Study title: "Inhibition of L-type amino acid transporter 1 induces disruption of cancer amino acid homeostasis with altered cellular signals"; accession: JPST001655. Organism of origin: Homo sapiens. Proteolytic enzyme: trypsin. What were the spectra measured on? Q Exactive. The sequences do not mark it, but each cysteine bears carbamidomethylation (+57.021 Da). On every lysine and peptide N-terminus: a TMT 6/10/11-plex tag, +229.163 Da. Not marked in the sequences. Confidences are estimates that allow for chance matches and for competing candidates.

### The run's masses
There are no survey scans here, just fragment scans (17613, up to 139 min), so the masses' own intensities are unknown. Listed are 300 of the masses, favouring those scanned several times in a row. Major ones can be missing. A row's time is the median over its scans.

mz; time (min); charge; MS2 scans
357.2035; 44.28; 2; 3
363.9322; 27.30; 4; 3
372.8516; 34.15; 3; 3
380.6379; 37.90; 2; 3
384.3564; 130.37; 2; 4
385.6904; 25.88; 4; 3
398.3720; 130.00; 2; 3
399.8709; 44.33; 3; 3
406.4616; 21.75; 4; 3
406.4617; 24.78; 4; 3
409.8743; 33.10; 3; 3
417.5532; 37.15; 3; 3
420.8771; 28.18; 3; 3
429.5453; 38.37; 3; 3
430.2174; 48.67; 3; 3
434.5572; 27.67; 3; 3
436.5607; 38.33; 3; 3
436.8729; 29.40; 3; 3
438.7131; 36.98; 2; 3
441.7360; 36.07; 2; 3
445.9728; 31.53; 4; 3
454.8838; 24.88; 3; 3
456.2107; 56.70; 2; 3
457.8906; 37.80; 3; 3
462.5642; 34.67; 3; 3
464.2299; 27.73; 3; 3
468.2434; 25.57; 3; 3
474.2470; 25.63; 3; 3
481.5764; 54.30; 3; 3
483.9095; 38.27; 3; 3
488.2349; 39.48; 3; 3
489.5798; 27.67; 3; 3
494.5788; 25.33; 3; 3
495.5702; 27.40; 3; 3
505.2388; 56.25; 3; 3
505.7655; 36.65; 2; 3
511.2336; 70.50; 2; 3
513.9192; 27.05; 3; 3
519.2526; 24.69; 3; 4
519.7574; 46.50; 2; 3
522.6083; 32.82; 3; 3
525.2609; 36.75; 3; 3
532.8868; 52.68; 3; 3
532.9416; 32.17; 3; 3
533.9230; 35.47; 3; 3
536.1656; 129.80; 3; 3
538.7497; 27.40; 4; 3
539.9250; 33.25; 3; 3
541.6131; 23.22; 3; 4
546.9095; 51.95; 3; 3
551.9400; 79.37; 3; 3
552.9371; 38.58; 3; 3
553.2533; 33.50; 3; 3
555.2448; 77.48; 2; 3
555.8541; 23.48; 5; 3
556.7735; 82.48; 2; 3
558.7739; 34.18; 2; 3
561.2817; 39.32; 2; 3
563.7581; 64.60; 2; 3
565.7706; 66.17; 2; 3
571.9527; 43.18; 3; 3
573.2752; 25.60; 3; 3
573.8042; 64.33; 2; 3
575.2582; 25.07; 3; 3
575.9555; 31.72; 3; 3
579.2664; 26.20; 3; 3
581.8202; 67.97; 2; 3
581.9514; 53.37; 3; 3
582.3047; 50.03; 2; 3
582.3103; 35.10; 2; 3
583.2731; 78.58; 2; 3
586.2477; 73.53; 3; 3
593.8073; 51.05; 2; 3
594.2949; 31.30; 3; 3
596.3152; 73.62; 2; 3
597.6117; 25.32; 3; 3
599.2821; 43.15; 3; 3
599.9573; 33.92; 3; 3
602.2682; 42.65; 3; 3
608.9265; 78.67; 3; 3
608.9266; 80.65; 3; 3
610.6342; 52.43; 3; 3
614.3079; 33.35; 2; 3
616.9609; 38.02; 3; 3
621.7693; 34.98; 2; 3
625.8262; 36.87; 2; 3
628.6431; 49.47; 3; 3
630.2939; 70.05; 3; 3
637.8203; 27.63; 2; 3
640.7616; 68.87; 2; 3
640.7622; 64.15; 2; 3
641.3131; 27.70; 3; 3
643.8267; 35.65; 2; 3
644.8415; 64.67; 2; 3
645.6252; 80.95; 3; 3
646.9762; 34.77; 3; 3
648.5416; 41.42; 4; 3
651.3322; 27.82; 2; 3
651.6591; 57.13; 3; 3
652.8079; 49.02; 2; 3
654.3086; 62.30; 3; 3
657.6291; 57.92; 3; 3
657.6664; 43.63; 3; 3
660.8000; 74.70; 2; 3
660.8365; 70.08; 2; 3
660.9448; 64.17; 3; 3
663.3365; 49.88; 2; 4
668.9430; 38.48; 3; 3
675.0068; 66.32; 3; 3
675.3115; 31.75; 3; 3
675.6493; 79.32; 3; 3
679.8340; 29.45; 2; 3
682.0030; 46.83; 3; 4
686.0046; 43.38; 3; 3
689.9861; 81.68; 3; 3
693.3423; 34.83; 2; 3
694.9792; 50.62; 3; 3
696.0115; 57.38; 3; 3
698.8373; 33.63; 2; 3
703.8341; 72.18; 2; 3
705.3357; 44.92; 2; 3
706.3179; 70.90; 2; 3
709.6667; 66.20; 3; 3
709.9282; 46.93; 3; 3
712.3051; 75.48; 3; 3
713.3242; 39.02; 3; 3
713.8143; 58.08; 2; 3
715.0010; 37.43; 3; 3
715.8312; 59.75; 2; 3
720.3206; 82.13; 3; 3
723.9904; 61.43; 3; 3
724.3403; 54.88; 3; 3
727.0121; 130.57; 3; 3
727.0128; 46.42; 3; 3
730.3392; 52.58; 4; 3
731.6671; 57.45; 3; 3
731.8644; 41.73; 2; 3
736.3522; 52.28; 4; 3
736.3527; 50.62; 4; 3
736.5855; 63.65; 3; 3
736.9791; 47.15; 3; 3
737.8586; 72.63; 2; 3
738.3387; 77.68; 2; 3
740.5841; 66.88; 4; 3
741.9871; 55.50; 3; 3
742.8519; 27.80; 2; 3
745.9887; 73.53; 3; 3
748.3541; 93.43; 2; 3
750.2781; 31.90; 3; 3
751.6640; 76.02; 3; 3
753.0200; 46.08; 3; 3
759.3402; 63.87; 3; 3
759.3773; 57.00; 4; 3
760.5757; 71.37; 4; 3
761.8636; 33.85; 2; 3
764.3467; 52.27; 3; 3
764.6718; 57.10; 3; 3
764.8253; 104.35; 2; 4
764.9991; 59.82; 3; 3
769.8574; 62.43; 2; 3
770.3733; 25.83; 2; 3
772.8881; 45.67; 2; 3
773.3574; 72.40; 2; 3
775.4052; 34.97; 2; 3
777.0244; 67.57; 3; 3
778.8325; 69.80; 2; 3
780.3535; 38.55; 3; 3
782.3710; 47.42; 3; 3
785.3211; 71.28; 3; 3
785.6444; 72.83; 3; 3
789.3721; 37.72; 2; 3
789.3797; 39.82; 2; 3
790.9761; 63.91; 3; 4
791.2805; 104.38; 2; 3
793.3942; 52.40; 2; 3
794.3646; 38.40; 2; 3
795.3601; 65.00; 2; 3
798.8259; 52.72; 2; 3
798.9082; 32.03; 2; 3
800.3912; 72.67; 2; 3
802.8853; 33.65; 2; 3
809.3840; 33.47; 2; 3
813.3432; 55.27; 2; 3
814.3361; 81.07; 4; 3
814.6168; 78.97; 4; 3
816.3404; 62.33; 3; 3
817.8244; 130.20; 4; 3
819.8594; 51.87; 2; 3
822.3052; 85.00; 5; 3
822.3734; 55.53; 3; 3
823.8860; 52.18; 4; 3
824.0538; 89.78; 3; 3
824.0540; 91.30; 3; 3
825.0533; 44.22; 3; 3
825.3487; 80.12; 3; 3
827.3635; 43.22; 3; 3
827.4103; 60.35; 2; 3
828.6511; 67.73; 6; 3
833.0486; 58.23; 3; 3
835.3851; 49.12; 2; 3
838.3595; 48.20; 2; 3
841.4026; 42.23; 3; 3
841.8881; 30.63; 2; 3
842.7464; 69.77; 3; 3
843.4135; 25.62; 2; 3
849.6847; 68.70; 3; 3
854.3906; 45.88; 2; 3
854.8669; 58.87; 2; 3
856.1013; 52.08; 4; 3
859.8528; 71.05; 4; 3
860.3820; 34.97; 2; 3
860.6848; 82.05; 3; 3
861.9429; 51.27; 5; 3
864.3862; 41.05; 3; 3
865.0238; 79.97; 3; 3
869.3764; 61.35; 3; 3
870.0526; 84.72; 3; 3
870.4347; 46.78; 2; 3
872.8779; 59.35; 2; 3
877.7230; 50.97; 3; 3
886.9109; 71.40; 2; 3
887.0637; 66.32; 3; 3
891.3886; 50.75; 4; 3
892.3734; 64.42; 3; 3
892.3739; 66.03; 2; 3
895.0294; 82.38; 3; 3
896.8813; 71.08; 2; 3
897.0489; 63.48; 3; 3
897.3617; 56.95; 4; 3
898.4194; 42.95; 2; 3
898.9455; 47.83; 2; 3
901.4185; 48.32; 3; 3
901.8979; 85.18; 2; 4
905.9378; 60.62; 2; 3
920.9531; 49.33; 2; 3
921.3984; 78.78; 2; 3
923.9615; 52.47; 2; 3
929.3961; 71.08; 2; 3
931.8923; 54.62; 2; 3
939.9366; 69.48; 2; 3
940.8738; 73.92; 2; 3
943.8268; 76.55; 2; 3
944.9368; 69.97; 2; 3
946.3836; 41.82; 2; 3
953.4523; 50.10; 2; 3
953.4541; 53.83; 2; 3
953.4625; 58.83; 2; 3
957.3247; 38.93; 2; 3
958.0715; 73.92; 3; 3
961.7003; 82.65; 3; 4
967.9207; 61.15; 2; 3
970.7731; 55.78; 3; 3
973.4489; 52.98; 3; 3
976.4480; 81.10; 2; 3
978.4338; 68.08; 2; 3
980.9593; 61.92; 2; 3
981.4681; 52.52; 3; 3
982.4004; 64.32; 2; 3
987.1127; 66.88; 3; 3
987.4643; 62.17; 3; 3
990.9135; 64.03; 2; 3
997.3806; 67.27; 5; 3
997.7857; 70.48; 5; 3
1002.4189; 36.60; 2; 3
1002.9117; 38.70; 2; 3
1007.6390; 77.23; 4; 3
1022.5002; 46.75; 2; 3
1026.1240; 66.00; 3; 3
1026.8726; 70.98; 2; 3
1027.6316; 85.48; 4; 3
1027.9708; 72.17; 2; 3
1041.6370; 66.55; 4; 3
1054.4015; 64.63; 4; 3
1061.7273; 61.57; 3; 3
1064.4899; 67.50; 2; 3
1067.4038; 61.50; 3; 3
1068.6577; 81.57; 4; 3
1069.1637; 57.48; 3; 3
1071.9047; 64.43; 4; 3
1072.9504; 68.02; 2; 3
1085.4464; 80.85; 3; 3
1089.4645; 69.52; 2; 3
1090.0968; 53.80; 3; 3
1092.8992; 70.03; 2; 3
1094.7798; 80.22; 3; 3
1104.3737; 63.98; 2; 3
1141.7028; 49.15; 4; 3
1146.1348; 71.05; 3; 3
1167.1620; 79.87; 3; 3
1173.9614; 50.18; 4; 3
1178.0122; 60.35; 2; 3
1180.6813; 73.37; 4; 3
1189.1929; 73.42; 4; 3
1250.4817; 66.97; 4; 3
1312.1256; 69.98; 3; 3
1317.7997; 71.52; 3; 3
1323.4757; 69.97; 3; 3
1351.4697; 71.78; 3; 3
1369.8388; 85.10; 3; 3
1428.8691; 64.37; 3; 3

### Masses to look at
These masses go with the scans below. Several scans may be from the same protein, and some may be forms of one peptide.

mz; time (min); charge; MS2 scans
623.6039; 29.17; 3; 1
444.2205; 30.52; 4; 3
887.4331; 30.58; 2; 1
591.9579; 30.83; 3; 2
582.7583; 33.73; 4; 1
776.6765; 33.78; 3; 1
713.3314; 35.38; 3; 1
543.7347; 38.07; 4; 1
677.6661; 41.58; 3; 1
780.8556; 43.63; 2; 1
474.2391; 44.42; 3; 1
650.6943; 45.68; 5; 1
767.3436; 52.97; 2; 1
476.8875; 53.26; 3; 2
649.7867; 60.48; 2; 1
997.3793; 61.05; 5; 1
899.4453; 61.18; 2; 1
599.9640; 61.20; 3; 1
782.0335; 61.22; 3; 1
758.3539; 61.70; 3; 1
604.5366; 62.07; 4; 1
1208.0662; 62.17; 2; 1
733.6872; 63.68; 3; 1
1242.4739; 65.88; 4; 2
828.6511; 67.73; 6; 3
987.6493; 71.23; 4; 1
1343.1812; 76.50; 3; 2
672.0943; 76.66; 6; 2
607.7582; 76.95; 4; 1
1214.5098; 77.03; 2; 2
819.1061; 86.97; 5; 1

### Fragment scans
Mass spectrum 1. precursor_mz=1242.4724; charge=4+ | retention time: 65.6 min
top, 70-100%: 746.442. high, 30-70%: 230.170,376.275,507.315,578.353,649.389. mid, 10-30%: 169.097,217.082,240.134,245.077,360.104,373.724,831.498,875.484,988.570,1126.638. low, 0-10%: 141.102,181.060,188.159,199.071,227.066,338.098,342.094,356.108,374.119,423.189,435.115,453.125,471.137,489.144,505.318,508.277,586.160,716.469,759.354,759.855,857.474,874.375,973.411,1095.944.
Explained peaks: y1 at 376.275, y2 at 507.315, y3 at 578.353, y4 at 649.389, y5 at 746.442, y5 2+ at 373.724, y6 at 875.484, y7 at 988.570, b2 at 716.469, b3 at 831.498, y6-H2O at 857.474, b5-H3PO4 2+ at 508.277, b9-H3PO4 2+ at 759.354, b11-H3PO4 2+ at 874.375, PA-CO internal at 141.102, PA internal at 169.097, ED-CO internal at 217.082, ED-H2O internal at 227.066, PAA internal at 240.134, ED internal at 245.077, EDD-H2O internal at 342.094, DEE-H2O internal at 356.108, EDD internal at 360.104, DEE internal at 374.119, EEDD internal at 489.144, cleaved tag at 230.170, b9-H3PO4 2+ isotope at 759.855
Shortlist:
  KEDS(+79.97)DEEEDDDS(+79.97)EEDEEDDEDEDEDEDEIEPAAMK, fairly confident
From: Nucleolin (NCL, P19338)

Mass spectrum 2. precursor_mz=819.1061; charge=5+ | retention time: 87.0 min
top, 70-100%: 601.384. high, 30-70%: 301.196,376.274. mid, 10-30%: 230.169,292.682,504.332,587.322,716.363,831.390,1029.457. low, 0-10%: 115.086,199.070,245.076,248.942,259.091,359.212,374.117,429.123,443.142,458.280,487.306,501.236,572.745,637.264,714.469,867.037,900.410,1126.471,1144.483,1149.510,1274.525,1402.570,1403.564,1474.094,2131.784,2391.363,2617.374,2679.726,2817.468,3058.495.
Explained peaks: y1 at 376.274, y2 at 504.332, y3 at 601.384, y3 2+ at 301.196, y4 at 714.469, b1 at 359.212, b2 at 458.280, b3 at 587.322, b4 at 716.363, b5 at 831.390, y2-NH3 at 487.306, y3-NH3 2+ at 292.682, b6-H3PO4 at 900.410, b7-H3PO4 at 1029.457, b8-H3PO4 at 1144.483, b10-H3PO4 at 1402.570, ED internal at 245.076, EE internal at 259.091, EED internal at 374.117, cleaved tag at 230.169
Shortlist:
  EVEEDS(+79.97)EDEEMS(+79.97)EDEEDDS(+79.97)S(+79.97)GEEVVIPQK, fairly confident
From: Nucleolin (NCL, P19338)

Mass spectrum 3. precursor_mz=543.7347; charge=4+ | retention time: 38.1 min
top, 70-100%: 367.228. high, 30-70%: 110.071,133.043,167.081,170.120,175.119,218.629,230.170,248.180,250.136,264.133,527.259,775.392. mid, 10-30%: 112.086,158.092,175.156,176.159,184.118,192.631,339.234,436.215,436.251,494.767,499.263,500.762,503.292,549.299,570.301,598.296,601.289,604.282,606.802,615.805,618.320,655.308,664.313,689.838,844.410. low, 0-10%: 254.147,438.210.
Explained peaks: y1 at 175.119, y4 at 436.215, y5 at 549.299, y7 at 775.392, b1 at 367.228, b1 2+ at 184.118, b2 at 527.259, b2 2+ at 264.133, b3 at 598.296, y1-NH3 at 158.092, y8-H3PO4 at 844.410, y9-H3PO4 2+ at 500.762, y11-H3PO4 2+ at 606.802, a1 at 339.234, a2 at 499.263, a3 at 570.301, H immonium at 110.071, R-NH3 immonium at 112.086, C(cam) immonium at 133.043, cleaved tag at 230.170
Shortlist:
  HCAPS(+79.97)PDRS(+79.97)PELSSSR, confident
From: RNA-binding protein 15 (RBM15, Q96T37)

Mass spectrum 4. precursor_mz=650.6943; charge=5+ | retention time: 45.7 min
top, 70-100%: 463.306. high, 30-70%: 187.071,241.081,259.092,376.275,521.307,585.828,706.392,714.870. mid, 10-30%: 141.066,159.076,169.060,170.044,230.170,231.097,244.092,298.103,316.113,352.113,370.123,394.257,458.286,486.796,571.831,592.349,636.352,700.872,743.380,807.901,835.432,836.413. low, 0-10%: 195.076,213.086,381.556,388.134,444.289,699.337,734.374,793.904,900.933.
Explained peaks: y1 at 376.275, y2 at 463.306, y3 at 592.349, y5 at 706.392, y6 at 835.432, b3 2+ at 394.257, b4 2+ at 458.286, b5 2+ at 486.796, b8 2+ at 699.337, b6-H3PO4 2+ at 521.307, b7-H3PO4 2+ at 585.828, b9-H3PO4 2+ at 714.870, b10-H3PO4 2+ at 743.380, b11-H3PO4 2+ at 807.901, b12-H3PO4 2+ at 836.413, b13-H3PO4 2+ at 900.933, EG-CO internal at 159.076, EG-H2O internal at 169.060, EG internal at 187.071, EE-CO internal at 231.097, EE-H2O internal at 241.081, GEG internal at 244.092, EE internal at 259.092, EEG-H2O internal at 298.103, EEG internal at 316.113, EEE-H2O internal at 370.123, EEE internal at 388.134, cleaved tag at 230.170
Shortlist:
  KAEQGS(+79.97)EEEGEGEEEEEEGGESK, confident
From: ATP-binding cassette sub-family F member 1 (ABCF1, Q8NE71)

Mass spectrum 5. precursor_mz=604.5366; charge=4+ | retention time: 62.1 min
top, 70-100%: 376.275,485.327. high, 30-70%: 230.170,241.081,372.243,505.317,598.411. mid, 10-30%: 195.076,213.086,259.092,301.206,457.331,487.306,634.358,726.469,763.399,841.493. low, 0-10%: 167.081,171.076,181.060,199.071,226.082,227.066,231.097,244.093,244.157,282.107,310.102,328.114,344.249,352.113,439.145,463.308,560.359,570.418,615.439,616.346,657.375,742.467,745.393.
Explained peaks: y1 at 376.275, y2 at 505.317, y3 at 634.358, y4 at 763.399, b1 at 301.206, b2 at 372.243, b3 at 485.327, b4 at 598.411, b5 at 726.469, b6 at 841.493, y2-H2O at 487.306, y2-H2O 2+ at 244.157, y3-H2O at 616.346, y4-H2O at 745.393, a2 at 344.249, a3 at 457.331, a4 at 570.418, EE-CO internal at 231.097, EE-H2O internal at 241.081, QD internal at 244.093, EE internal at 259.092, cleaved tag at 230.170
Shortlist:
  AALIQDQS(+79.97)EEEEEEEK, confident
From: ATP-binding cassette sub-family F member 1 (ABCF1, Q8NE71)

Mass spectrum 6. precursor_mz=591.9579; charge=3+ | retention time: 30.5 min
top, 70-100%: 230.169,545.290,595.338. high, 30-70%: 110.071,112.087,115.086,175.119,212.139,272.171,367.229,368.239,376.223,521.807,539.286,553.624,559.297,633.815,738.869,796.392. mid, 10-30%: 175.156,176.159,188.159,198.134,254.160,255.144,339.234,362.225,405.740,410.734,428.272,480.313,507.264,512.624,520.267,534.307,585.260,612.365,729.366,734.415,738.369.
Explained peaks: y1 at 175.119, y2 at 272.171, y3 at 428.272, b1 at 367.229, b2 at 480.313, b3 at 595.338, b4 2+ at 376.223, y2-H2O at 254.160, y2-NH3 at 255.144, b4-NH3 at 734.415, b5-H3PO4 2+ at 410.734, a1 at 339.234, parent-H3PO4 3+ at 559.297, PESDR internal at 585.260, H immonium at 110.071, R-NH3 immonium at 112.087, cleaved tag at 230.169
Shortlist:
  HLDRS(+79.97)PESDRPR, fairly confident
  HLDRSPES(+79.97)DRPR, doubtful
Localization is not certain.
From: RNA-binding protein 15 (RBM15, Q96T37)

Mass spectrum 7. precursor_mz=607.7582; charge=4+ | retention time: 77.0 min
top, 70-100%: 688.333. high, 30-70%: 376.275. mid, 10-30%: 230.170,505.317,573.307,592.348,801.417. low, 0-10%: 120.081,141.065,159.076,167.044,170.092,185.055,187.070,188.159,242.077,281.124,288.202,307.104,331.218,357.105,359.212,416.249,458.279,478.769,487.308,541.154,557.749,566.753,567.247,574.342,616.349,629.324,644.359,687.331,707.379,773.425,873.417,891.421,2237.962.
Explained peaks: y1 at 376.275, y2 at 505.317, y3 at 592.348, y4 at 707.379, b1 at 359.212, b2 at 458.279, b3 at 573.307, b4 at 688.333, b5 at 801.417, y2-H2O at 487.308, y3-H2O at 574.342, y6-H3PO4 at 891.421, a1 at 331.218, a5 at 773.425, GE-CO internal at 159.076, GE internal at 187.070, cleaved tag at 230.170
Shortlist:
  EVDDILGEGS(+79.97)DDS(+79.97)DSEK, confident
From: RNA polymerase II subunit A C-terminal domain phosphatase (CTDP1, Q9Y5B0)

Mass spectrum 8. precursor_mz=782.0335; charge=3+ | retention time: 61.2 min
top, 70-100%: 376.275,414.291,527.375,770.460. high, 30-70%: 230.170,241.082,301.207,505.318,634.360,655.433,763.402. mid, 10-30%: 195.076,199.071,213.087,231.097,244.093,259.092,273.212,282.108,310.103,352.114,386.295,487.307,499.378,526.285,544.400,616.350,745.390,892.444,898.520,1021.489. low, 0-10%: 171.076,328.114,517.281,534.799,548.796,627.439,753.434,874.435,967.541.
Against scan 5, this peptide measures about 71.04 Da lighter. Recurring here: that scan's b1, y1, y2, y3 and y4. Moved by the same mass: that scan's b3 to 414.291 (b2 here), b4 to 527.375 (b3 here), b5 to 655.433 (b4 here), b6 to 770.460 (b5 here).
Explained peaks: y1 at 376.275, y2 at 505.318, y3 at 634.360, y4 at 763.402, y5 at 892.444, y6 at 1021.489, b1 at 301.207, b2 at 414.291, b3 at 527.375, b4 at 655.433, b5 at 770.460, b6 at 898.520, y2-H2O at 487.307, y3-H2O at 616.350, y4-H2O at 745.390, y5-H2O at 874.435, b5-NH3 at 753.434, b7-H3PO4 at 967.541, a1 at 273.212, a2 at 386.295, a3 at 499.378, a4 at 627.439, EE-CO internal at 231.097, EE-H2O internal at 241.082, QD internal at 244.093, EE internal at 259.092, cleaved tag at 230.170
Shortlist:
  ALIQDQS(+79.97)EEEEEEEK, confident
From: ATP-binding cassette sub-family F member 1 (ABCF1, Q8NE71)

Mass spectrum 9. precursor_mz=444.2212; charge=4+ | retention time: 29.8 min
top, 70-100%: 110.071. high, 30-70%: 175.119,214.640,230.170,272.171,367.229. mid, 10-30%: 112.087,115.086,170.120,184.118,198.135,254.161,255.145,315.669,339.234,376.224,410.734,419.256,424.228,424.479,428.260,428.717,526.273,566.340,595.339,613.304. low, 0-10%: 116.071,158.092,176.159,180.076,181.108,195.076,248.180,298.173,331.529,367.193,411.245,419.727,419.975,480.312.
Same neutral mass as scan 6, in a different charge state. Recurring here: that scan's b1, b2, b3, b4 2+, y1 and y2.
Explained peaks: y1 at 175.119, y2 at 272.171, y3 2+ at 214.640, y5 2+ at 315.669, y7 2+ at 428.717, b1 at 367.229, b1 2+ at 184.118, b2 at 480.312, b3 at 595.339, b3 2+ at 298.173, b4 2+ at 376.224, y1-NH3 at 158.092, y2-H2O at 254.161, y2-NH3 at 255.145, y3-NH3 at 411.245, y4-NH3 at 526.273, y5-NH3 at 613.304, b5-H3PO4 2+ at 410.734, a1 at 339.234, parent-H3PO4 4+ at 419.727, H immonium at 110.071, R-NH3 immonium at 112.087, cleaved tag at 230.170, parent-H3PO4 4+ isotope at 419.975
Shortlist:
  HLDRS(+79.97)PESDRPR, confident
From: RNA-binding protein 15 (RBM15, Q96T37)

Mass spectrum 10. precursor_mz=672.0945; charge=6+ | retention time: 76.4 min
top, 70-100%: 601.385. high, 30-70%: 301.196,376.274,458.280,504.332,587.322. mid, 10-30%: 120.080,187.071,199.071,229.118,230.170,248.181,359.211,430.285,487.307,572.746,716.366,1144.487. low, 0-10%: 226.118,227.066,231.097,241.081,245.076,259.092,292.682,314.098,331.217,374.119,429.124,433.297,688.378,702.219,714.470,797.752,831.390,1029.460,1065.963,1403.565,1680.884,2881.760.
Explained peaks: y1 at 376.274, y2 at 504.332, y3 at 601.385, y3 2+ at 301.196, y4 at 714.470, b1 at 359.211, b2 at 458.280, b3 at 587.322, b4 at 716.366, b5 at 831.390, y2-NH3 at 487.307, y3-NH3 2+ at 292.682, b7-H3PO4 at 1029.460, b8-H3PO4 at 1144.487, a1 at 331.217, a2 at 430.285, GE internal at 187.071, PQ internal at 226.118, ED-H2O internal at 227.066, VE internal at 229.118, EE-CO internal at 231.097, EE-H2O internal at 241.081, ED internal at 245.076, EE internal at 259.092, EED internal at 374.119, cleaved tag at 230.170
Shortlist:
  EVEEDS(+79.97)EDEEM(+15.99)S(+79.97)EDEEDDS(+79.97)SGEEVVIPQK, doubtful
  EVEEDS(+79.97)EDEEM(+15.99)SEDEEDDS(+79.97)S(+79.97)GEEVVIPQK, doubtful
  EVEEDS(+79.97)EDEEM(+15.99)S(+79.97)EDEEDDSS(+79.97)GEEVVIPQK, doubtful
Localization is not certain.
From: Nucleolin (NCL, P19338)

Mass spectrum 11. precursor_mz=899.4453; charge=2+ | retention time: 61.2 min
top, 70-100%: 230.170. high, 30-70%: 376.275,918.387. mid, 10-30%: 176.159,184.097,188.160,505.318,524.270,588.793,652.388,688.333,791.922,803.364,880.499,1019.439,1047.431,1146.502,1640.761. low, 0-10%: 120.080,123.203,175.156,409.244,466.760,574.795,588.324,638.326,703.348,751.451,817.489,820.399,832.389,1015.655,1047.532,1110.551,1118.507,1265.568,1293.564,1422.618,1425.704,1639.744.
Explained peaks: y1 at 376.275, y2 at 505.318, y3 at 652.388, y5 at 880.499, b4 at 803.364, b5 at 918.387, b7 at 1146.502, b8 at 1293.564, b9 at 1422.618, a3 at 688.333, a7 at 1118.507, a8 at 1265.568, F immonium at 120.080, cleaved tag at 230.170
Shortlist:
  SRY(+79.97)SDLDFEK, confident
From: Adhesion G protein-coupled receptor B3 (ADGRB3, O60242)

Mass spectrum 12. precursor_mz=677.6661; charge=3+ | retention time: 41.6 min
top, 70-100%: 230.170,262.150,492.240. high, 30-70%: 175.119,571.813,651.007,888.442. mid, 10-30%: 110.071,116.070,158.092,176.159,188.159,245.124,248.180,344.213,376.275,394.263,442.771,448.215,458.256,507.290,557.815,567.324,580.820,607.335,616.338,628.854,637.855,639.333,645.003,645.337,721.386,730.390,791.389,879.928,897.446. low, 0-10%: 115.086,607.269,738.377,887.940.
Explained peaks: y1 at 175.119, y2 at 262.150, y4 at 492.240, y5 at 607.269, y7 at 791.389, b1 at 344.213, b2 at 458.256, y1-NH3 at 158.092, y2-NH3 at 245.124, y11-H3PO4 2+ at 738.377, b4-H3PO4 2+ at 442.771, b5-H3PO4 2+ at 507.290, b6-H3PO4 2+ at 571.813, b7-H3PO4 2+ at 607.335, b9-H3PO4 2+ at 721.386, parent-H3PO4 3+ at 645.003, cleaved tag at 230.170, parent-H3PO4 3+ isotope at 645.337
Shortlist:
  NNKS(+79.97)EEAIDTESR, confident
From: Spindle and kinetochore-associated protein 3 (SKA3, Q8IX90)

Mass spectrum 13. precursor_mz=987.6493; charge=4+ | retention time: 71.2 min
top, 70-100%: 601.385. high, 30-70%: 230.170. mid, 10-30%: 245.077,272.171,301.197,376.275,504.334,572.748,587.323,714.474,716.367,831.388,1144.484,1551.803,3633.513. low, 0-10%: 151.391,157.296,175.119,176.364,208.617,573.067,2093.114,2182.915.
Explained peaks: y1 at 376.275, y2 at 504.334, y3 at 601.385, y3 2+ at 301.197, y4 at 714.474, b3 at 587.323, b4 at 716.367, b5 at 831.388, b8-H3PO4 at 1144.484, ED internal at 245.077, cleaved tag at 230.170
Shortlist:
  EVEEDS(+79.97)EDEEM(+15.99)SEDEEDDS(+79.97)SGEEVVIPQK, doubtful
  EVEEDS(+79.97)EDEEM(+15.99)S(+79.97)EDEEDDSSGEEVVIPQK, doubtful
  EVEEDS(+79.97)EDEEM(+15.99)SEDEEDDSS(+79.97)GEEVVIPQK, doubtful
Localization is not certain.
From: Nucleolin (NCL, P19338)

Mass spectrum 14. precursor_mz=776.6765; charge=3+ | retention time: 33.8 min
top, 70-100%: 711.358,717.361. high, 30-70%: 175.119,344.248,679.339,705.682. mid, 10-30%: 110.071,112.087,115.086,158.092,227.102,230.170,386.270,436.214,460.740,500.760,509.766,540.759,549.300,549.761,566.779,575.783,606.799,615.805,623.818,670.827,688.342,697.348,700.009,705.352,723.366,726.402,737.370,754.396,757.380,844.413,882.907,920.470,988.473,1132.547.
Compared with scan 3, the neutral mass is about 156.10 Da heavier. The peaks in common include scan 3's y1, y4 and y5. Moved by the same mass: that scan's b3 to 754.396 (b4 here).
Explained peaks: y1 at 175.119, y4 at 436.214, y5 at 549.300, b1 at 386.270, b4 at 754.396, y1-NH3 at 158.092, y7-H2O at 757.380, y8-H3PO4 at 844.413, y9-H3PO4 2+ at 500.760, y11-H3PO4 2+ at 606.799, b4-NH3 at 737.370, b6-H3PO4 at 920.470, b6-H3PO4 2+ at 460.740, b8-H3PO4 at 1132.547, b8-H3PO4 2+ at 566.779, a4 at 726.402, H immonium at 110.071, R-NH3 immonium at 112.087, cleaved tag at 230.170
Shortlist:
  RHCAPS(+79.97)PDRS(+79.97)PELSSSR, leaning
  RHCAPS(+79.97)PDRSPELSSS(+79.97)R, doubtful
  RHCAPS(+79.97)PDRSPELS(+79.97)SSR, doubtful
Localization is not certain.
From: RNA-binding protein 15 (RBM15, Q96T37)

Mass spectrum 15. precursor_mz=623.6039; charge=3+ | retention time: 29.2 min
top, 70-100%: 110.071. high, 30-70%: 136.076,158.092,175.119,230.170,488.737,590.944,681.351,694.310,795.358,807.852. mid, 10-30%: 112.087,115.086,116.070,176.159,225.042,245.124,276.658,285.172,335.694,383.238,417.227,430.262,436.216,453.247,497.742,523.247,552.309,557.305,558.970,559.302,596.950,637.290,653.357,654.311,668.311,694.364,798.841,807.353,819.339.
Explained peaks: y1 at 175.119, y4 at 436.216, y5 at 523.247, y7 at 637.290, y8 at 694.310, y9 at 795.358, y1-NH3 at 158.092, y2-NH3 at 245.124, b4-H3PO4 2+ at 285.172, b7-H3PO4 2+ at 488.737, b12-H3PO4 2+ at 668.311, parent-H3PO4 3+ at 590.944, R-NH3 immonium at 112.087, Y immonium at 136.076, cleaved tag at 230.170
Shortlist:
  GGS(+79.97)REYDTGGGSSSSR, fairly confident
From: RNA-binding protein 15 (RBM15, Q96T37)

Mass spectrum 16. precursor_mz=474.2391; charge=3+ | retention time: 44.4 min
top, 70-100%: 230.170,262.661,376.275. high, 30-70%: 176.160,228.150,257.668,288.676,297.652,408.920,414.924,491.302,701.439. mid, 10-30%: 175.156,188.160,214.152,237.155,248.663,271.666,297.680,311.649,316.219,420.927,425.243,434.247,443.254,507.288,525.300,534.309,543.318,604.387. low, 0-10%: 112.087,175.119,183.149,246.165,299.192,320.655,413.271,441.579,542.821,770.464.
Explained peaks: y1 at 376.275, y2 at 491.302, y3 at 604.387, y4 at 701.439, y5-H3PO4 at 770.464, b2-H3PO4 2+ at 228.150, b3-H3PO4 2+ at 311.649, parent-H3PO4 3+ at 441.579, R-NH3 immonium at 112.087, cleaved tag at 230.170
Shortlist:
  S(+79.97)RS(+79.97)PLDK, fairly confident
From: RNA-binding protein 15 (RBM15, Q96T37)

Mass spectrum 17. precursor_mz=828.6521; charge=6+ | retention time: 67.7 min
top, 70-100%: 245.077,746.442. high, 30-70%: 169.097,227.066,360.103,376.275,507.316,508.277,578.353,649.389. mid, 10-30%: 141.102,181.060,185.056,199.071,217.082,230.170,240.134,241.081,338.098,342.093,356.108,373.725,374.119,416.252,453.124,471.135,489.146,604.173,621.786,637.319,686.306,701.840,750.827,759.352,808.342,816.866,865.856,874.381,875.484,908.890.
The same neutral mass as scan 1, in a different charge state, but 2 min later. The peaks in common include scan 1's y1, y2, y3, y4, y5, y5 2+ and y6.
Explained peaks: y1 at 376.275, y2 at 507.316, y3 at 578.353, y4 at 649.389, y5 at 746.442, y5 2+ at 373.725, y6 at 875.484, b3 2+ at 416.252, b6 2+ at 621.786, b7 2+ at 686.306, b8 2+ at 750.827, b9 2+ at 808.342, b10 2+ at 865.856, b5-H3PO4 2+ at 508.277, b7-H3PO4 2+ at 637.319, b8-H3PO4 2+ at 701.840, b9-H3PO4 2+ at 759.352, b10-H3PO4 2+ at 816.866, b11-H3PO4 2+ at 874.381, PA-CO internal at 141.102, PA internal at 169.097, ED-CO internal at 217.082, ED-H2O internal at 227.066, PAA internal at 240.134, ED internal at 245.077, EDD-H2O internal at 342.093, DEE-H2O internal at 356.108, EDD internal at 360.103, DEE internal at 374.119, EEDD internal at 489.146, cleaved tag at 230.170
Shortlist:
  KEDS(+79.97)DEEEDDDS(+79.97)EEDEEDDEDEDEDEDEIEPAAMK, fairly confident
From: Nucleolin (NCL, P19338)

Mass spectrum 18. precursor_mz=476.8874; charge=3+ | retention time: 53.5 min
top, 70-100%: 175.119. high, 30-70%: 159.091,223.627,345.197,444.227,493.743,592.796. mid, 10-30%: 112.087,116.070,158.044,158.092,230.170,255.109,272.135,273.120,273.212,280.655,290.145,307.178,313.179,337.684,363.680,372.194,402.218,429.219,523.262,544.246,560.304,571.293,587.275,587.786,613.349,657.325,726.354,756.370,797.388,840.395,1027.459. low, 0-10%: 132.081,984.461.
Explained peaks: y1 at 175.119, y2 at 290.145, y3 2+ at 223.627, y5 2+ at 337.684, b1 at 345.197, b2 at 402.218, y1-NH3 at 158.092, y2-H2O at 272.135, y2-NH3 at 273.120, y3-NH3 at 429.219, y4-NH3 at 544.246, y6-H3PO4 2+ at 372.194, y8-H3PO4 2+ at 493.743, a3 at 560.304, parent-H3PO4 3+ at 444.227, R-NH3 immonium at 112.087, W immonium at 159.091, cleaved tag at 230.170
Shortlist:
  DGWS(+79.97)LDRDR, confident
From: RNA-binding protein 15 (RBM15, Q96T37)

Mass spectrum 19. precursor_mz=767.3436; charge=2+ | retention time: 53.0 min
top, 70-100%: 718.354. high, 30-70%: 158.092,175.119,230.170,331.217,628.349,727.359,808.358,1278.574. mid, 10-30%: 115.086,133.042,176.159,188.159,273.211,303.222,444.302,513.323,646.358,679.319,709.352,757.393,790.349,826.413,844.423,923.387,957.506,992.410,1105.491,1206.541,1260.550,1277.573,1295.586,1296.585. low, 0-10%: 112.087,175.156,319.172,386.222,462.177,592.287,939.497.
Explained peaks: y1 at 175.119, y3 at 319.172, y5 at 592.287, y6 at 679.319, y7 at 808.358, y8 at 923.387, b1 at 331.217, b2 at 444.302, y1-NH3 at 158.092, y4-NH3 at 462.177, y7-H2O at 790.349, y9-H3PO4 at 992.410, y10-H3PO4 at 1105.491, b3-H3PO4 at 513.323, b4-H3PO4 at 628.349, b5-H3PO4 at 757.393, b6-H3PO4 at 844.423, b7-H3PO4 at 957.506, a1 at 303.222, parent-H3PO4 2+ at 718.354, R-NH3 immonium at 112.087, C(cam) immonium at 133.042, cleaved tag at 230.170
Shortlist:
  TLS(+79.97)DESLCSGR, confident
From: Signal-induced proliferation-associated 1-like protein 3 (SIPA1L3, O60292)

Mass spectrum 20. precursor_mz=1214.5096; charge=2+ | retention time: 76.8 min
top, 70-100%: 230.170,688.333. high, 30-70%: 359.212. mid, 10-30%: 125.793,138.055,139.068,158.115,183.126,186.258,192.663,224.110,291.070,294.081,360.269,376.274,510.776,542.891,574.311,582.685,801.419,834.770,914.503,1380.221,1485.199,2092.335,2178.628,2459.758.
Explained peaks: y1 at 376.274, b1 at 359.212, b4 at 688.333, b5 at 801.419, b6 at 914.503, cleaved tag at 230.170
Shortlist:
  EVDDILGEGSDDS(+79.97)DS(+79.97)EK, tentative
  EVDDILGEGS(+79.97)DDSDS(+79.97)EK, doubtful
  EVDDILGEGS(+79.97)DDS(+79.97)DSEK, doubtful
Localization is not certain.
From: RNA polymerase II subunit A C-terminal domain phosphatase (CTDP1, Q9Y5B0)

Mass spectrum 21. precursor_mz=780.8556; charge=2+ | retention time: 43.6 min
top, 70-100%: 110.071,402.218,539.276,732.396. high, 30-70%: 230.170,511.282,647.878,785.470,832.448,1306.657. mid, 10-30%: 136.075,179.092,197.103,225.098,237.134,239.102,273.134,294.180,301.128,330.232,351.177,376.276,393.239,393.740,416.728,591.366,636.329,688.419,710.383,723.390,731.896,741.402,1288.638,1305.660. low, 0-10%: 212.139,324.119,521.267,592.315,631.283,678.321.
Explained peaks: y6 at 631.283, b2 at 402.218, b3 at 539.276, b4 at 636.329, b3-H2O at 521.267, b6-H3PO4 at 832.448, b6-H3PO4 2+ at 416.728, a3 at 511.282, SH-CO internal at 197.103, SH internal at 225.098, HY-CO internal at 273.134, HY internal at 301.128, H immonium at 110.071, Y immonium at 136.075, cleaved tag at 230.170
Shortlist:
  GDHPLT(+79.97)PGSHYA, fairly confident
From: Calcium release-activated calcium channel protein 1 (ORAI1, Q96D31)

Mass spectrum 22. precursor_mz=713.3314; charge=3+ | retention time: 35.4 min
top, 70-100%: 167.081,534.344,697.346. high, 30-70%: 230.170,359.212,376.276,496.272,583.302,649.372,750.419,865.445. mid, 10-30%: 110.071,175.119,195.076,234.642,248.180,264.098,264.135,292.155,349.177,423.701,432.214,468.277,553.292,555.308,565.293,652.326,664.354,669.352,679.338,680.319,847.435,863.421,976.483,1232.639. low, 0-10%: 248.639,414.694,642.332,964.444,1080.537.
Explained peaks: y1 at 376.276, y3 at 534.344, y4 at 649.372, y5 at 750.419, y6 at 865.445, y8 at 1080.537, b1 at 359.212, b2 at 496.272, b2 2+ at 248.639, b3 at 583.302, b3 2+ at 292.155, b4 at 697.346, b4 2+ at 349.177, y6-H2O at 847.435, y7-NH3 at 976.483, b3-H2O at 565.293, b4-H2O at 679.338, b4-NH3 at 680.319, b6-H3PO4 at 863.421, b6-H3PO4 2+ at 432.214, a2 at 468.277, a3 at 555.308, a4 at 669.352, H immonium at 110.071, cleaved tag at 230.170
Shortlist:
  EHSNPS(+79.97)PSQDTDGTK, confident
From: Signal-induced proliferation-associated 1-like protein 3 (SIPA1L3, O60292)

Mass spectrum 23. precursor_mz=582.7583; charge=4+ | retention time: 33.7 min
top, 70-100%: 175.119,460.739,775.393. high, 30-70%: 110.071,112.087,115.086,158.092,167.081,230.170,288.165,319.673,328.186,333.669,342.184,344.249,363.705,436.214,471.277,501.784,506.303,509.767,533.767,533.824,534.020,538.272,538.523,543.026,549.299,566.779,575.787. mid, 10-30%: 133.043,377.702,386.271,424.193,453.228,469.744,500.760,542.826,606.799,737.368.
Relative to scan 3, the neutral mass is about 156.09 Da heavier. Shared peaks include scan 3's y1, y4, y5 and y7. Shifted by that mass, divided by the ion's charge: scan 3's b2 2+ to 342.184 (b3 2+ here).
Explained peaks: y1 at 175.119, y4 at 436.214, y5 at 549.299, y7 at 775.393, b1 at 386.271, b3 2+ at 342.184, b4 2+ at 377.702, y1-NH3 at 158.092, y9-H3PO4 2+ at 500.760, y11-H3PO4 2+ at 606.799, b2-NH3 at 506.303, b3-NH3 2+ at 333.669, b4-NH3 at 737.368, b6-H3PO4 2+ at 460.739, b8-H3PO4 2+ at 566.779, H immonium at 110.071, R-NH3 immonium at 112.087, C(cam) immonium at 133.043, cleaved tag at 230.170
Shortlist:
  RHCAPS(+79.97)PDRS(+79.97)PELSSSR, confident
From: RNA-binding protein 15 (RBM15, Q96T37)

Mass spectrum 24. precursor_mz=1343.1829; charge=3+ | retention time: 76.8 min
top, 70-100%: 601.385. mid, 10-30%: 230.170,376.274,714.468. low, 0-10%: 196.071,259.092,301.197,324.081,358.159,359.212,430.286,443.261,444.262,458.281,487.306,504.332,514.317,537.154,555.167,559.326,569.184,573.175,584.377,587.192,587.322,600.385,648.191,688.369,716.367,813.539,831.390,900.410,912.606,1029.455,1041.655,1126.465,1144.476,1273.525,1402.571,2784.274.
Explained peaks: y1 at 376.274, y2 at 504.332, y3 at 601.385, y3 2+ at 301.197, y4 at 714.468, y5 at 813.539, y6 at 912.606, y7 at 1041.655, b1 at 359.212, b2 at 458.281, b3 at 587.322, b4 at 716.367, b5 at 831.390, y2-NH3 at 487.306, b6-H3PO4 at 900.410, b7-H3PO4 at 1029.455, b8-H3PO4 at 1144.476, b9-H3PO4 at 1273.525, b10-H3PO4 at 1402.571, a2 at 430.286, a3 at 559.326, a4 at 688.369, EE internal at 259.092, VEE internal at 358.159, cleaved tag at 230.170
Shortlist:
  EVEEDS(+79.97)EDEEM(+15.99)SEDEEDDS(+79.97)S(+79.97)GEEVVIPQK, doubtful
  EVEEDS(+79.97)EDEEM(+15.99)S(+79.97)EDEEDDSS(+79.97)GEEVVIPQK, doubtful
  EVEEDS(+79.97)EDEEM(+15.99)S(+79.97)EDEEDDS(+79.97)SGEEVVIPQK, doubtful
Localization is not certain.
From: Nucleolin (NCL, P19338)

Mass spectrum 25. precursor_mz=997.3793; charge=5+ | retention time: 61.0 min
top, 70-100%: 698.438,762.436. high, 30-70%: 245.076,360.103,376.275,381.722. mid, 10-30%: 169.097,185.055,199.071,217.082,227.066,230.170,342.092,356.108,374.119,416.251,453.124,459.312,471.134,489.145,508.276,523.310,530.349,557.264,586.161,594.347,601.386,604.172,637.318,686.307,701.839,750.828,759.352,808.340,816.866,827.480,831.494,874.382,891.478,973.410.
Against scan 17, the neutral mass is about 15.99 Da heavier. Recurring here: scan 17's b3 2+, b7 2+, b8 2+, b9 2+ and y1. Moved by the same mass, divided by the ion's charge: scan 17's y2 to 523.310, y3 to 594.347, y5 to 762.436, y5 2+ to 381.722, y6 to 891.478.
Explained peaks: y1 at 376.275, y2 at 523.310, y3 at 594.347, y5 at 762.436, y5 2+ at 381.722, y6 at 891.478, b3 at 831.494, b3 2+ at 416.251, b5 2+ at 557.264, b7 2+ at 686.307, b8 2+ at 750.828, b9 2+ at 808.340, y2-CH4SO at 459.312, y3-CH4SO at 530.349, y4-CH4SO at 601.386, y5-CH4SO at 698.438, y6-CH4SO at 827.480, b5-H3PO4 2+ at 508.276, b7-H3PO4 2+ at 637.318, b8-H3PO4 2+ at 701.839, b9-H3PO4 2+ at 759.352, b10-H3PO4 2+ at 816.866, b11-H3PO4 2+ at 874.382, PA internal at 169.097, ED-CO internal at 217.082, ED-H2O internal at 227.066, ED internal at 245.076, EDD-H2O internal at 342.092, DEE-H2O internal at 356.108, EDD internal at 360.103, DEE internal at 374.119, EEDD internal at 489.145, cleaved tag at 230.170
Shortlist:
  KEDS(+79.97)DEEEDDDS(+79.97)EEDEEDDEDEDEDEDEIEPAAM(+15.99)K, fairly confident
From: Nucleolin (NCL, P19338)

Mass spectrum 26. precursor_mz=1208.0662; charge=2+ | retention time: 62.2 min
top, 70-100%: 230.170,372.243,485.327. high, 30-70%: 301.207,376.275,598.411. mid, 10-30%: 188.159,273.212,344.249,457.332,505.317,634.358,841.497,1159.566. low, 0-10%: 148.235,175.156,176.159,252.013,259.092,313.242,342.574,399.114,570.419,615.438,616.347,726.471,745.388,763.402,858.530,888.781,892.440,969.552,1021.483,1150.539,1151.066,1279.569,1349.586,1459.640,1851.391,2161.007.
The same neutral mass as scan 5, at another charge and at about the same time. The peaks in common include that scan's b3, b4, b5, b6, y1, y2, y3 and y4.
Explained peaks: y1 at 376.275, y2 at 505.317, y3 at 634.358, y4 at 763.402, y5 at 892.440, y6 at 1021.483, y8 at 1279.569, b1 at 301.207, b2 at 372.243, b3 at 485.327, b4 at 598.411, b5 at 726.471, b6 at 841.497, b7 at 969.552, y3-H2O at 616.347, y4-H2O at 745.388, a1 at 273.212, a2 at 344.249, a3 at 457.332, a4 at 570.419, EE internal at 259.092, cleaved tag at 230.170
Shortlist:
  AALIQDQS(+79.97)EEEEEEEK, confident
From: ATP-binding cassette sub-family F member 1 (ABCF1, Q8NE71)

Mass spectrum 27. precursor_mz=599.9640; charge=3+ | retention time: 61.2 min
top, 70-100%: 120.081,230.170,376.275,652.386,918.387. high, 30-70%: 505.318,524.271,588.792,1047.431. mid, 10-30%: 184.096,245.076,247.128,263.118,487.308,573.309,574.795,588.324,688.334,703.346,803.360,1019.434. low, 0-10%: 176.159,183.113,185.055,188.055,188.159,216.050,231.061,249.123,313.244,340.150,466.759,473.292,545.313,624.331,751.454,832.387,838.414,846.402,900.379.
The same neutral mass as scan 11, in a different charge state and at about the same time. The peaks in common include that scan's b4, b5, y1, y2 and y3.
Explained peaks: y1 at 376.275, y2 at 505.318, y3 at 652.386, b4 at 803.360, b5 at 918.387, y2-H2O at 487.308, b5-H2O at 900.379, a3 at 688.334, F immonium at 120.081, cleaved tag at 230.170
Shortlist:
  SRY(+79.97)SDLDFEK, fairly confident
From: Adhesion G protein-coupled receptor B3 (ADGRB3, O60242)

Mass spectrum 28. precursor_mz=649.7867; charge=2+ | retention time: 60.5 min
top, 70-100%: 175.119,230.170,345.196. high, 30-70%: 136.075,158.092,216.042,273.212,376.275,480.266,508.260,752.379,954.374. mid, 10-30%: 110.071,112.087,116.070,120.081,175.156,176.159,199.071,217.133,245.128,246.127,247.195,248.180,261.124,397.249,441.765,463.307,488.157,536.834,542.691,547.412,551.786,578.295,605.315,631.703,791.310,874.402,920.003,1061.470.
Explained peaks: y1 at 175.119, y5 at 791.310, y6 at 954.374, b1 at 345.196, b2 at 508.260, b3 at 605.315, b4 at 752.379, y1-NH3 at 158.092, a2 at 480.266, PF-CO internal at 217.133, PF internal at 245.128, YP internal at 261.124, PFY(+79.97) internal at 488.157, R-NH3 immonium at 112.087, F immonium at 120.081, Y immonium at 136.075, Y(ph) immonium at 216.042, cleaved tag at 230.170
Shortlist:
  DYPFY(+79.97)ER, confident
From: RNA-binding protein 15 (RBM15, Q96T37)

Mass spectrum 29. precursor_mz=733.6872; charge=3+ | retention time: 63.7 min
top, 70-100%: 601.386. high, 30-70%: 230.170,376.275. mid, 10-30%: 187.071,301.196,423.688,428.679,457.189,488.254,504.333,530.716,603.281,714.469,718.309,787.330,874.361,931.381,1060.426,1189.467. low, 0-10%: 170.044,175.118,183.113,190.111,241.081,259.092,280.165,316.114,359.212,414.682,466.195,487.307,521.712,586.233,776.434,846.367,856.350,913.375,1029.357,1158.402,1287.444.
Relative to scan 2, this peptide measures about 1892.45 Da lighter. Recurring here: that scan's b1, y1, y2, y3, y3 2+ and y4.
Explained peaks: y1 at 376.275, y2 at 504.333, y3 at 601.386, y3 2+ at 301.196, y4 at 714.469, b1 at 359.212, b2 at 488.254, b3 at 603.281, b4 at 718.309, b7 at 1029.357, b8 at 1158.402, b9 at 1287.444, y2-NH3 at 487.307, b5-H3PO4 at 787.330, b6-H3PO4 at 874.361, b7-H3PO4 at 931.381, b8-H3PO4 at 1060.426, b9-H3PO4 at 1189.467, GE internal at 187.071, EE-H2O internal at 241.081, EE internal at 259.092, GEE internal at 316.114, cleaved tag at 230.170
Shortlist:
  EEDDS(+79.97)SGEEVVIPQK, leaning
  EEDDSS(+79.97)GEEVVIPQK, doubtful
Localization is not certain.
From: Nucleolin (NCL, P19338)

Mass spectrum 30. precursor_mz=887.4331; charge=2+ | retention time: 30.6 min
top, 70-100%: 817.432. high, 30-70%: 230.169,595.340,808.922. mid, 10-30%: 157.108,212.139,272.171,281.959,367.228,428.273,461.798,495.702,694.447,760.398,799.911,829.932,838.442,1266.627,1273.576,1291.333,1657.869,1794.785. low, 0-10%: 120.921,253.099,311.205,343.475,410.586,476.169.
Same neutral mass as scan 6, at another charge and at about the same time. Recurring here: that scan's b1, b3, y2 and y3.
Explained peaks: y2 at 272.171, y3 at 428.273, b1 at 367.228, b3 at 595.340, y1-H2O at 157.108, parent-H3PO4 2+ at 838.442, cleaved tag at 230.169
Shortlist:
  HLDRS(+79.97)PESDRPR, leaning
  HLDRSPES(+79.97)DRPR, doubtful
Localization is not certain.
From: RNA-binding protein 15 (RBM15, Q96T37)

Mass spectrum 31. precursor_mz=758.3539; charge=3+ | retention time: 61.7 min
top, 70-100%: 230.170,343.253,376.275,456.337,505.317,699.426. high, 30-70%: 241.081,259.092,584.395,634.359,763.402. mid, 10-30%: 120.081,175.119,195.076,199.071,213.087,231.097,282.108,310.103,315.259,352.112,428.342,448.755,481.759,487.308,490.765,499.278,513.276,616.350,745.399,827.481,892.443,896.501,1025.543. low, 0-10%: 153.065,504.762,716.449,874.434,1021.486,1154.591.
Relative to scan 8, this peptide measures about 71.04 Da lighter. Recurring here: scan 8's y1, y2, y3, y4, y5 and y6. Moved by the same mass: that scan's b2 to 343.253 (b1 here), b3 to 456.337 (b2 here), b4 to 584.395 (b3 here), b5 to 699.426 (b4 here), b6 to 827.481 (b5 here).
Explained peaks: y1 at 376.275, y2 at 505.317, y3 at 634.359, y4 at 763.402, y5 at 892.443, y6 at 1021.486, b1 at 343.253, b2 at 456.337, b3 at 584.395, b4 at 699.426, b5 at 827.481, y2-H2O at 487.308, y3-H2O at 616.350, y5-H2O at 874.434, b6-H3PO4 at 896.501, b7-H3PO4 at 1025.543, b8-H3PO4 at 1154.591, a1 at 315.259, a2 at 428.342, EE-CO internal at 231.097, EE-H2O internal at 241.081, EE internal at 259.092, cleaved tag at 230.170
Shortlist:
  LIQDQS(+79.97)EEEEEEEK, confident
From: ATP-binding cassette sub-family F member 1 (ABCF1, Q8NE71)

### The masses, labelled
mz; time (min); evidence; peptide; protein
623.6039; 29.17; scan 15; GGS(+79.97)REYDTGGGSSSSR; RBM15
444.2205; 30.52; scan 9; HLDRS(+79.97)PESDRPR; RBM15
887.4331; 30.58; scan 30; HLDRS(+79.97)PESDRPR (site uncertain); RBM15
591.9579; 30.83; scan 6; HLDRS(+79.97)PESDRPR (site uncertain); RBM15
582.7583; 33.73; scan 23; RHCAPS(+79.97)PDRS(+79.97)PELSSSR; RBM15
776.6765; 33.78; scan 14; RHCAPS(+79.97)PDRS(+79.97)PELSSSR (site uncertain); RBM15
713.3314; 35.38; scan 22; EHSNPS(+79.97)PSQDTDGTK; SIPA1L3
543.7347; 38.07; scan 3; HCAPS(+79.97)PDRS(+79.97)PELSSSR; RBM15
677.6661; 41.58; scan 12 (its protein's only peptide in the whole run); NNKS(+79.97)EEAIDTESR; SKA3 (rests on one peptide)
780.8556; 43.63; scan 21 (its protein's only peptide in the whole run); GDHPLT(+79.97)PGSHYA; ORAI1 (rests on one peptide)
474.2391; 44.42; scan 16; S(+79.97)RS(+79.97)PLDK; RBM15
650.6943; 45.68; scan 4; KAEQGS(+79.97)EEEGEGEEEEEEGGESK; ABCF1
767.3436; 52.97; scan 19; TLS(+79.97)DESLCSGR; SIPA1L3
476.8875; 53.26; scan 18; DGWS(+79.97)LDRDR; RBM15
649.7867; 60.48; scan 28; DYPFY(+79.97)ER; RBM15
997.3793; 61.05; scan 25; KEDS(+79.97)DEEEDDDS(+79.97)EEDEEDDEDEDEDEDEIEPAAM(+15.99)K; NCL
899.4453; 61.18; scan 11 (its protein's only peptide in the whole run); SRY(+79.97)SDLDFEK; ADGRB3 (rests on one peptide)
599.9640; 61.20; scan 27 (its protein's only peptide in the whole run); SRY(+79.97)SDLDFEK; ADGRB3 (rests on one peptide)
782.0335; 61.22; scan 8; ALIQDQS(+79.97)EEEEEEEK; ABCF1
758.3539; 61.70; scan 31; LIQDQS(+79.97)EEEEEEEK; ABCF1
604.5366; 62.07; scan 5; AALIQDQS(+79.97)EEEEEEEK; ABCF1
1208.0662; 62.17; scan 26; AALIQDQS(+79.97)EEEEEEEK; ABCF1
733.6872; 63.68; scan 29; EEDDS(+79.97)SGEEVVIPQK (site uncertain); NCL
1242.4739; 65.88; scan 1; KEDS(+79.97)DEEEDDDS(+79.97)EEDEEDDEDEDEDEDEIEPAAMK; NCL
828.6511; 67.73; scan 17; KEDS(+79.97)DEEEDDDS(+79.97)EEDEEDDEDEDEDEDEIEPAAMK; NCL
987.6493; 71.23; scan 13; EVEEDS(+79.97)EDEEM(+15.99)SEDEEDDS(+79.97)SGEEVVIPQK (site uncertain); NCL
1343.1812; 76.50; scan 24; EVEEDS(+79.97)EDEEM(+15.99)SEDEEDDS(+79.97)S(+79.97)GEEVVIPQK (site uncertain); NCL
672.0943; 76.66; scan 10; EVEEDS(+79.97)EDEEM(+15.99)S(+79.97)EDEEDDS(+79.97)SGEEVVIPQK (site uncertain); NCL
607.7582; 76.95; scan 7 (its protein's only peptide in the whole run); EVDDILGEGS(+79.97)DDS(+79.97)DSEK; CTDP1 (rests on one peptide)
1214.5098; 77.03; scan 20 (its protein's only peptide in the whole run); EVDDILGEGSDDS(+79.97)DS(+79.97)EK (site uncertain); CTDP1 (rests on one peptide)
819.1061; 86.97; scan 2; EVEEDS(+79.97)EDEEMS(+79.97)EDEEDDS(+79.97)S(+79.97)GEEVVIPQK; NCL

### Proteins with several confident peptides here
- Scans 1, 2, 10, 13, 17, 24, 25 and 29: 3 peptides of Nucleolin (NCL, P19338). These scans cover residues 23-51 and 142-176 of its 710 residues.
- Scans 3, 6, 9, 14, 15, 16, 18, 23, 28 and 30: 7 peptides of RNA-binding protein 15 (RBM15, Q96T37). These scans cover residues 107-122, 257-263, 332-338, 619-627, 652-663 and 665-681 of its 977 residues.
- Scans 4, 5, 8, 26 and 31: 4 peptides of ATP-binding cassette sub-family F member 1 (ABCF1, Q8NE71). These scans cover residues 133-148 and 223-245 of its 845 residues.
- Scans 19 and 22: 2 peptides of Signal-induced proliferation-associated 1-like protein 3 (SIPA1L3, O60292). These scans cover residues 95-109 and 1542-1552 of its 1781 residues.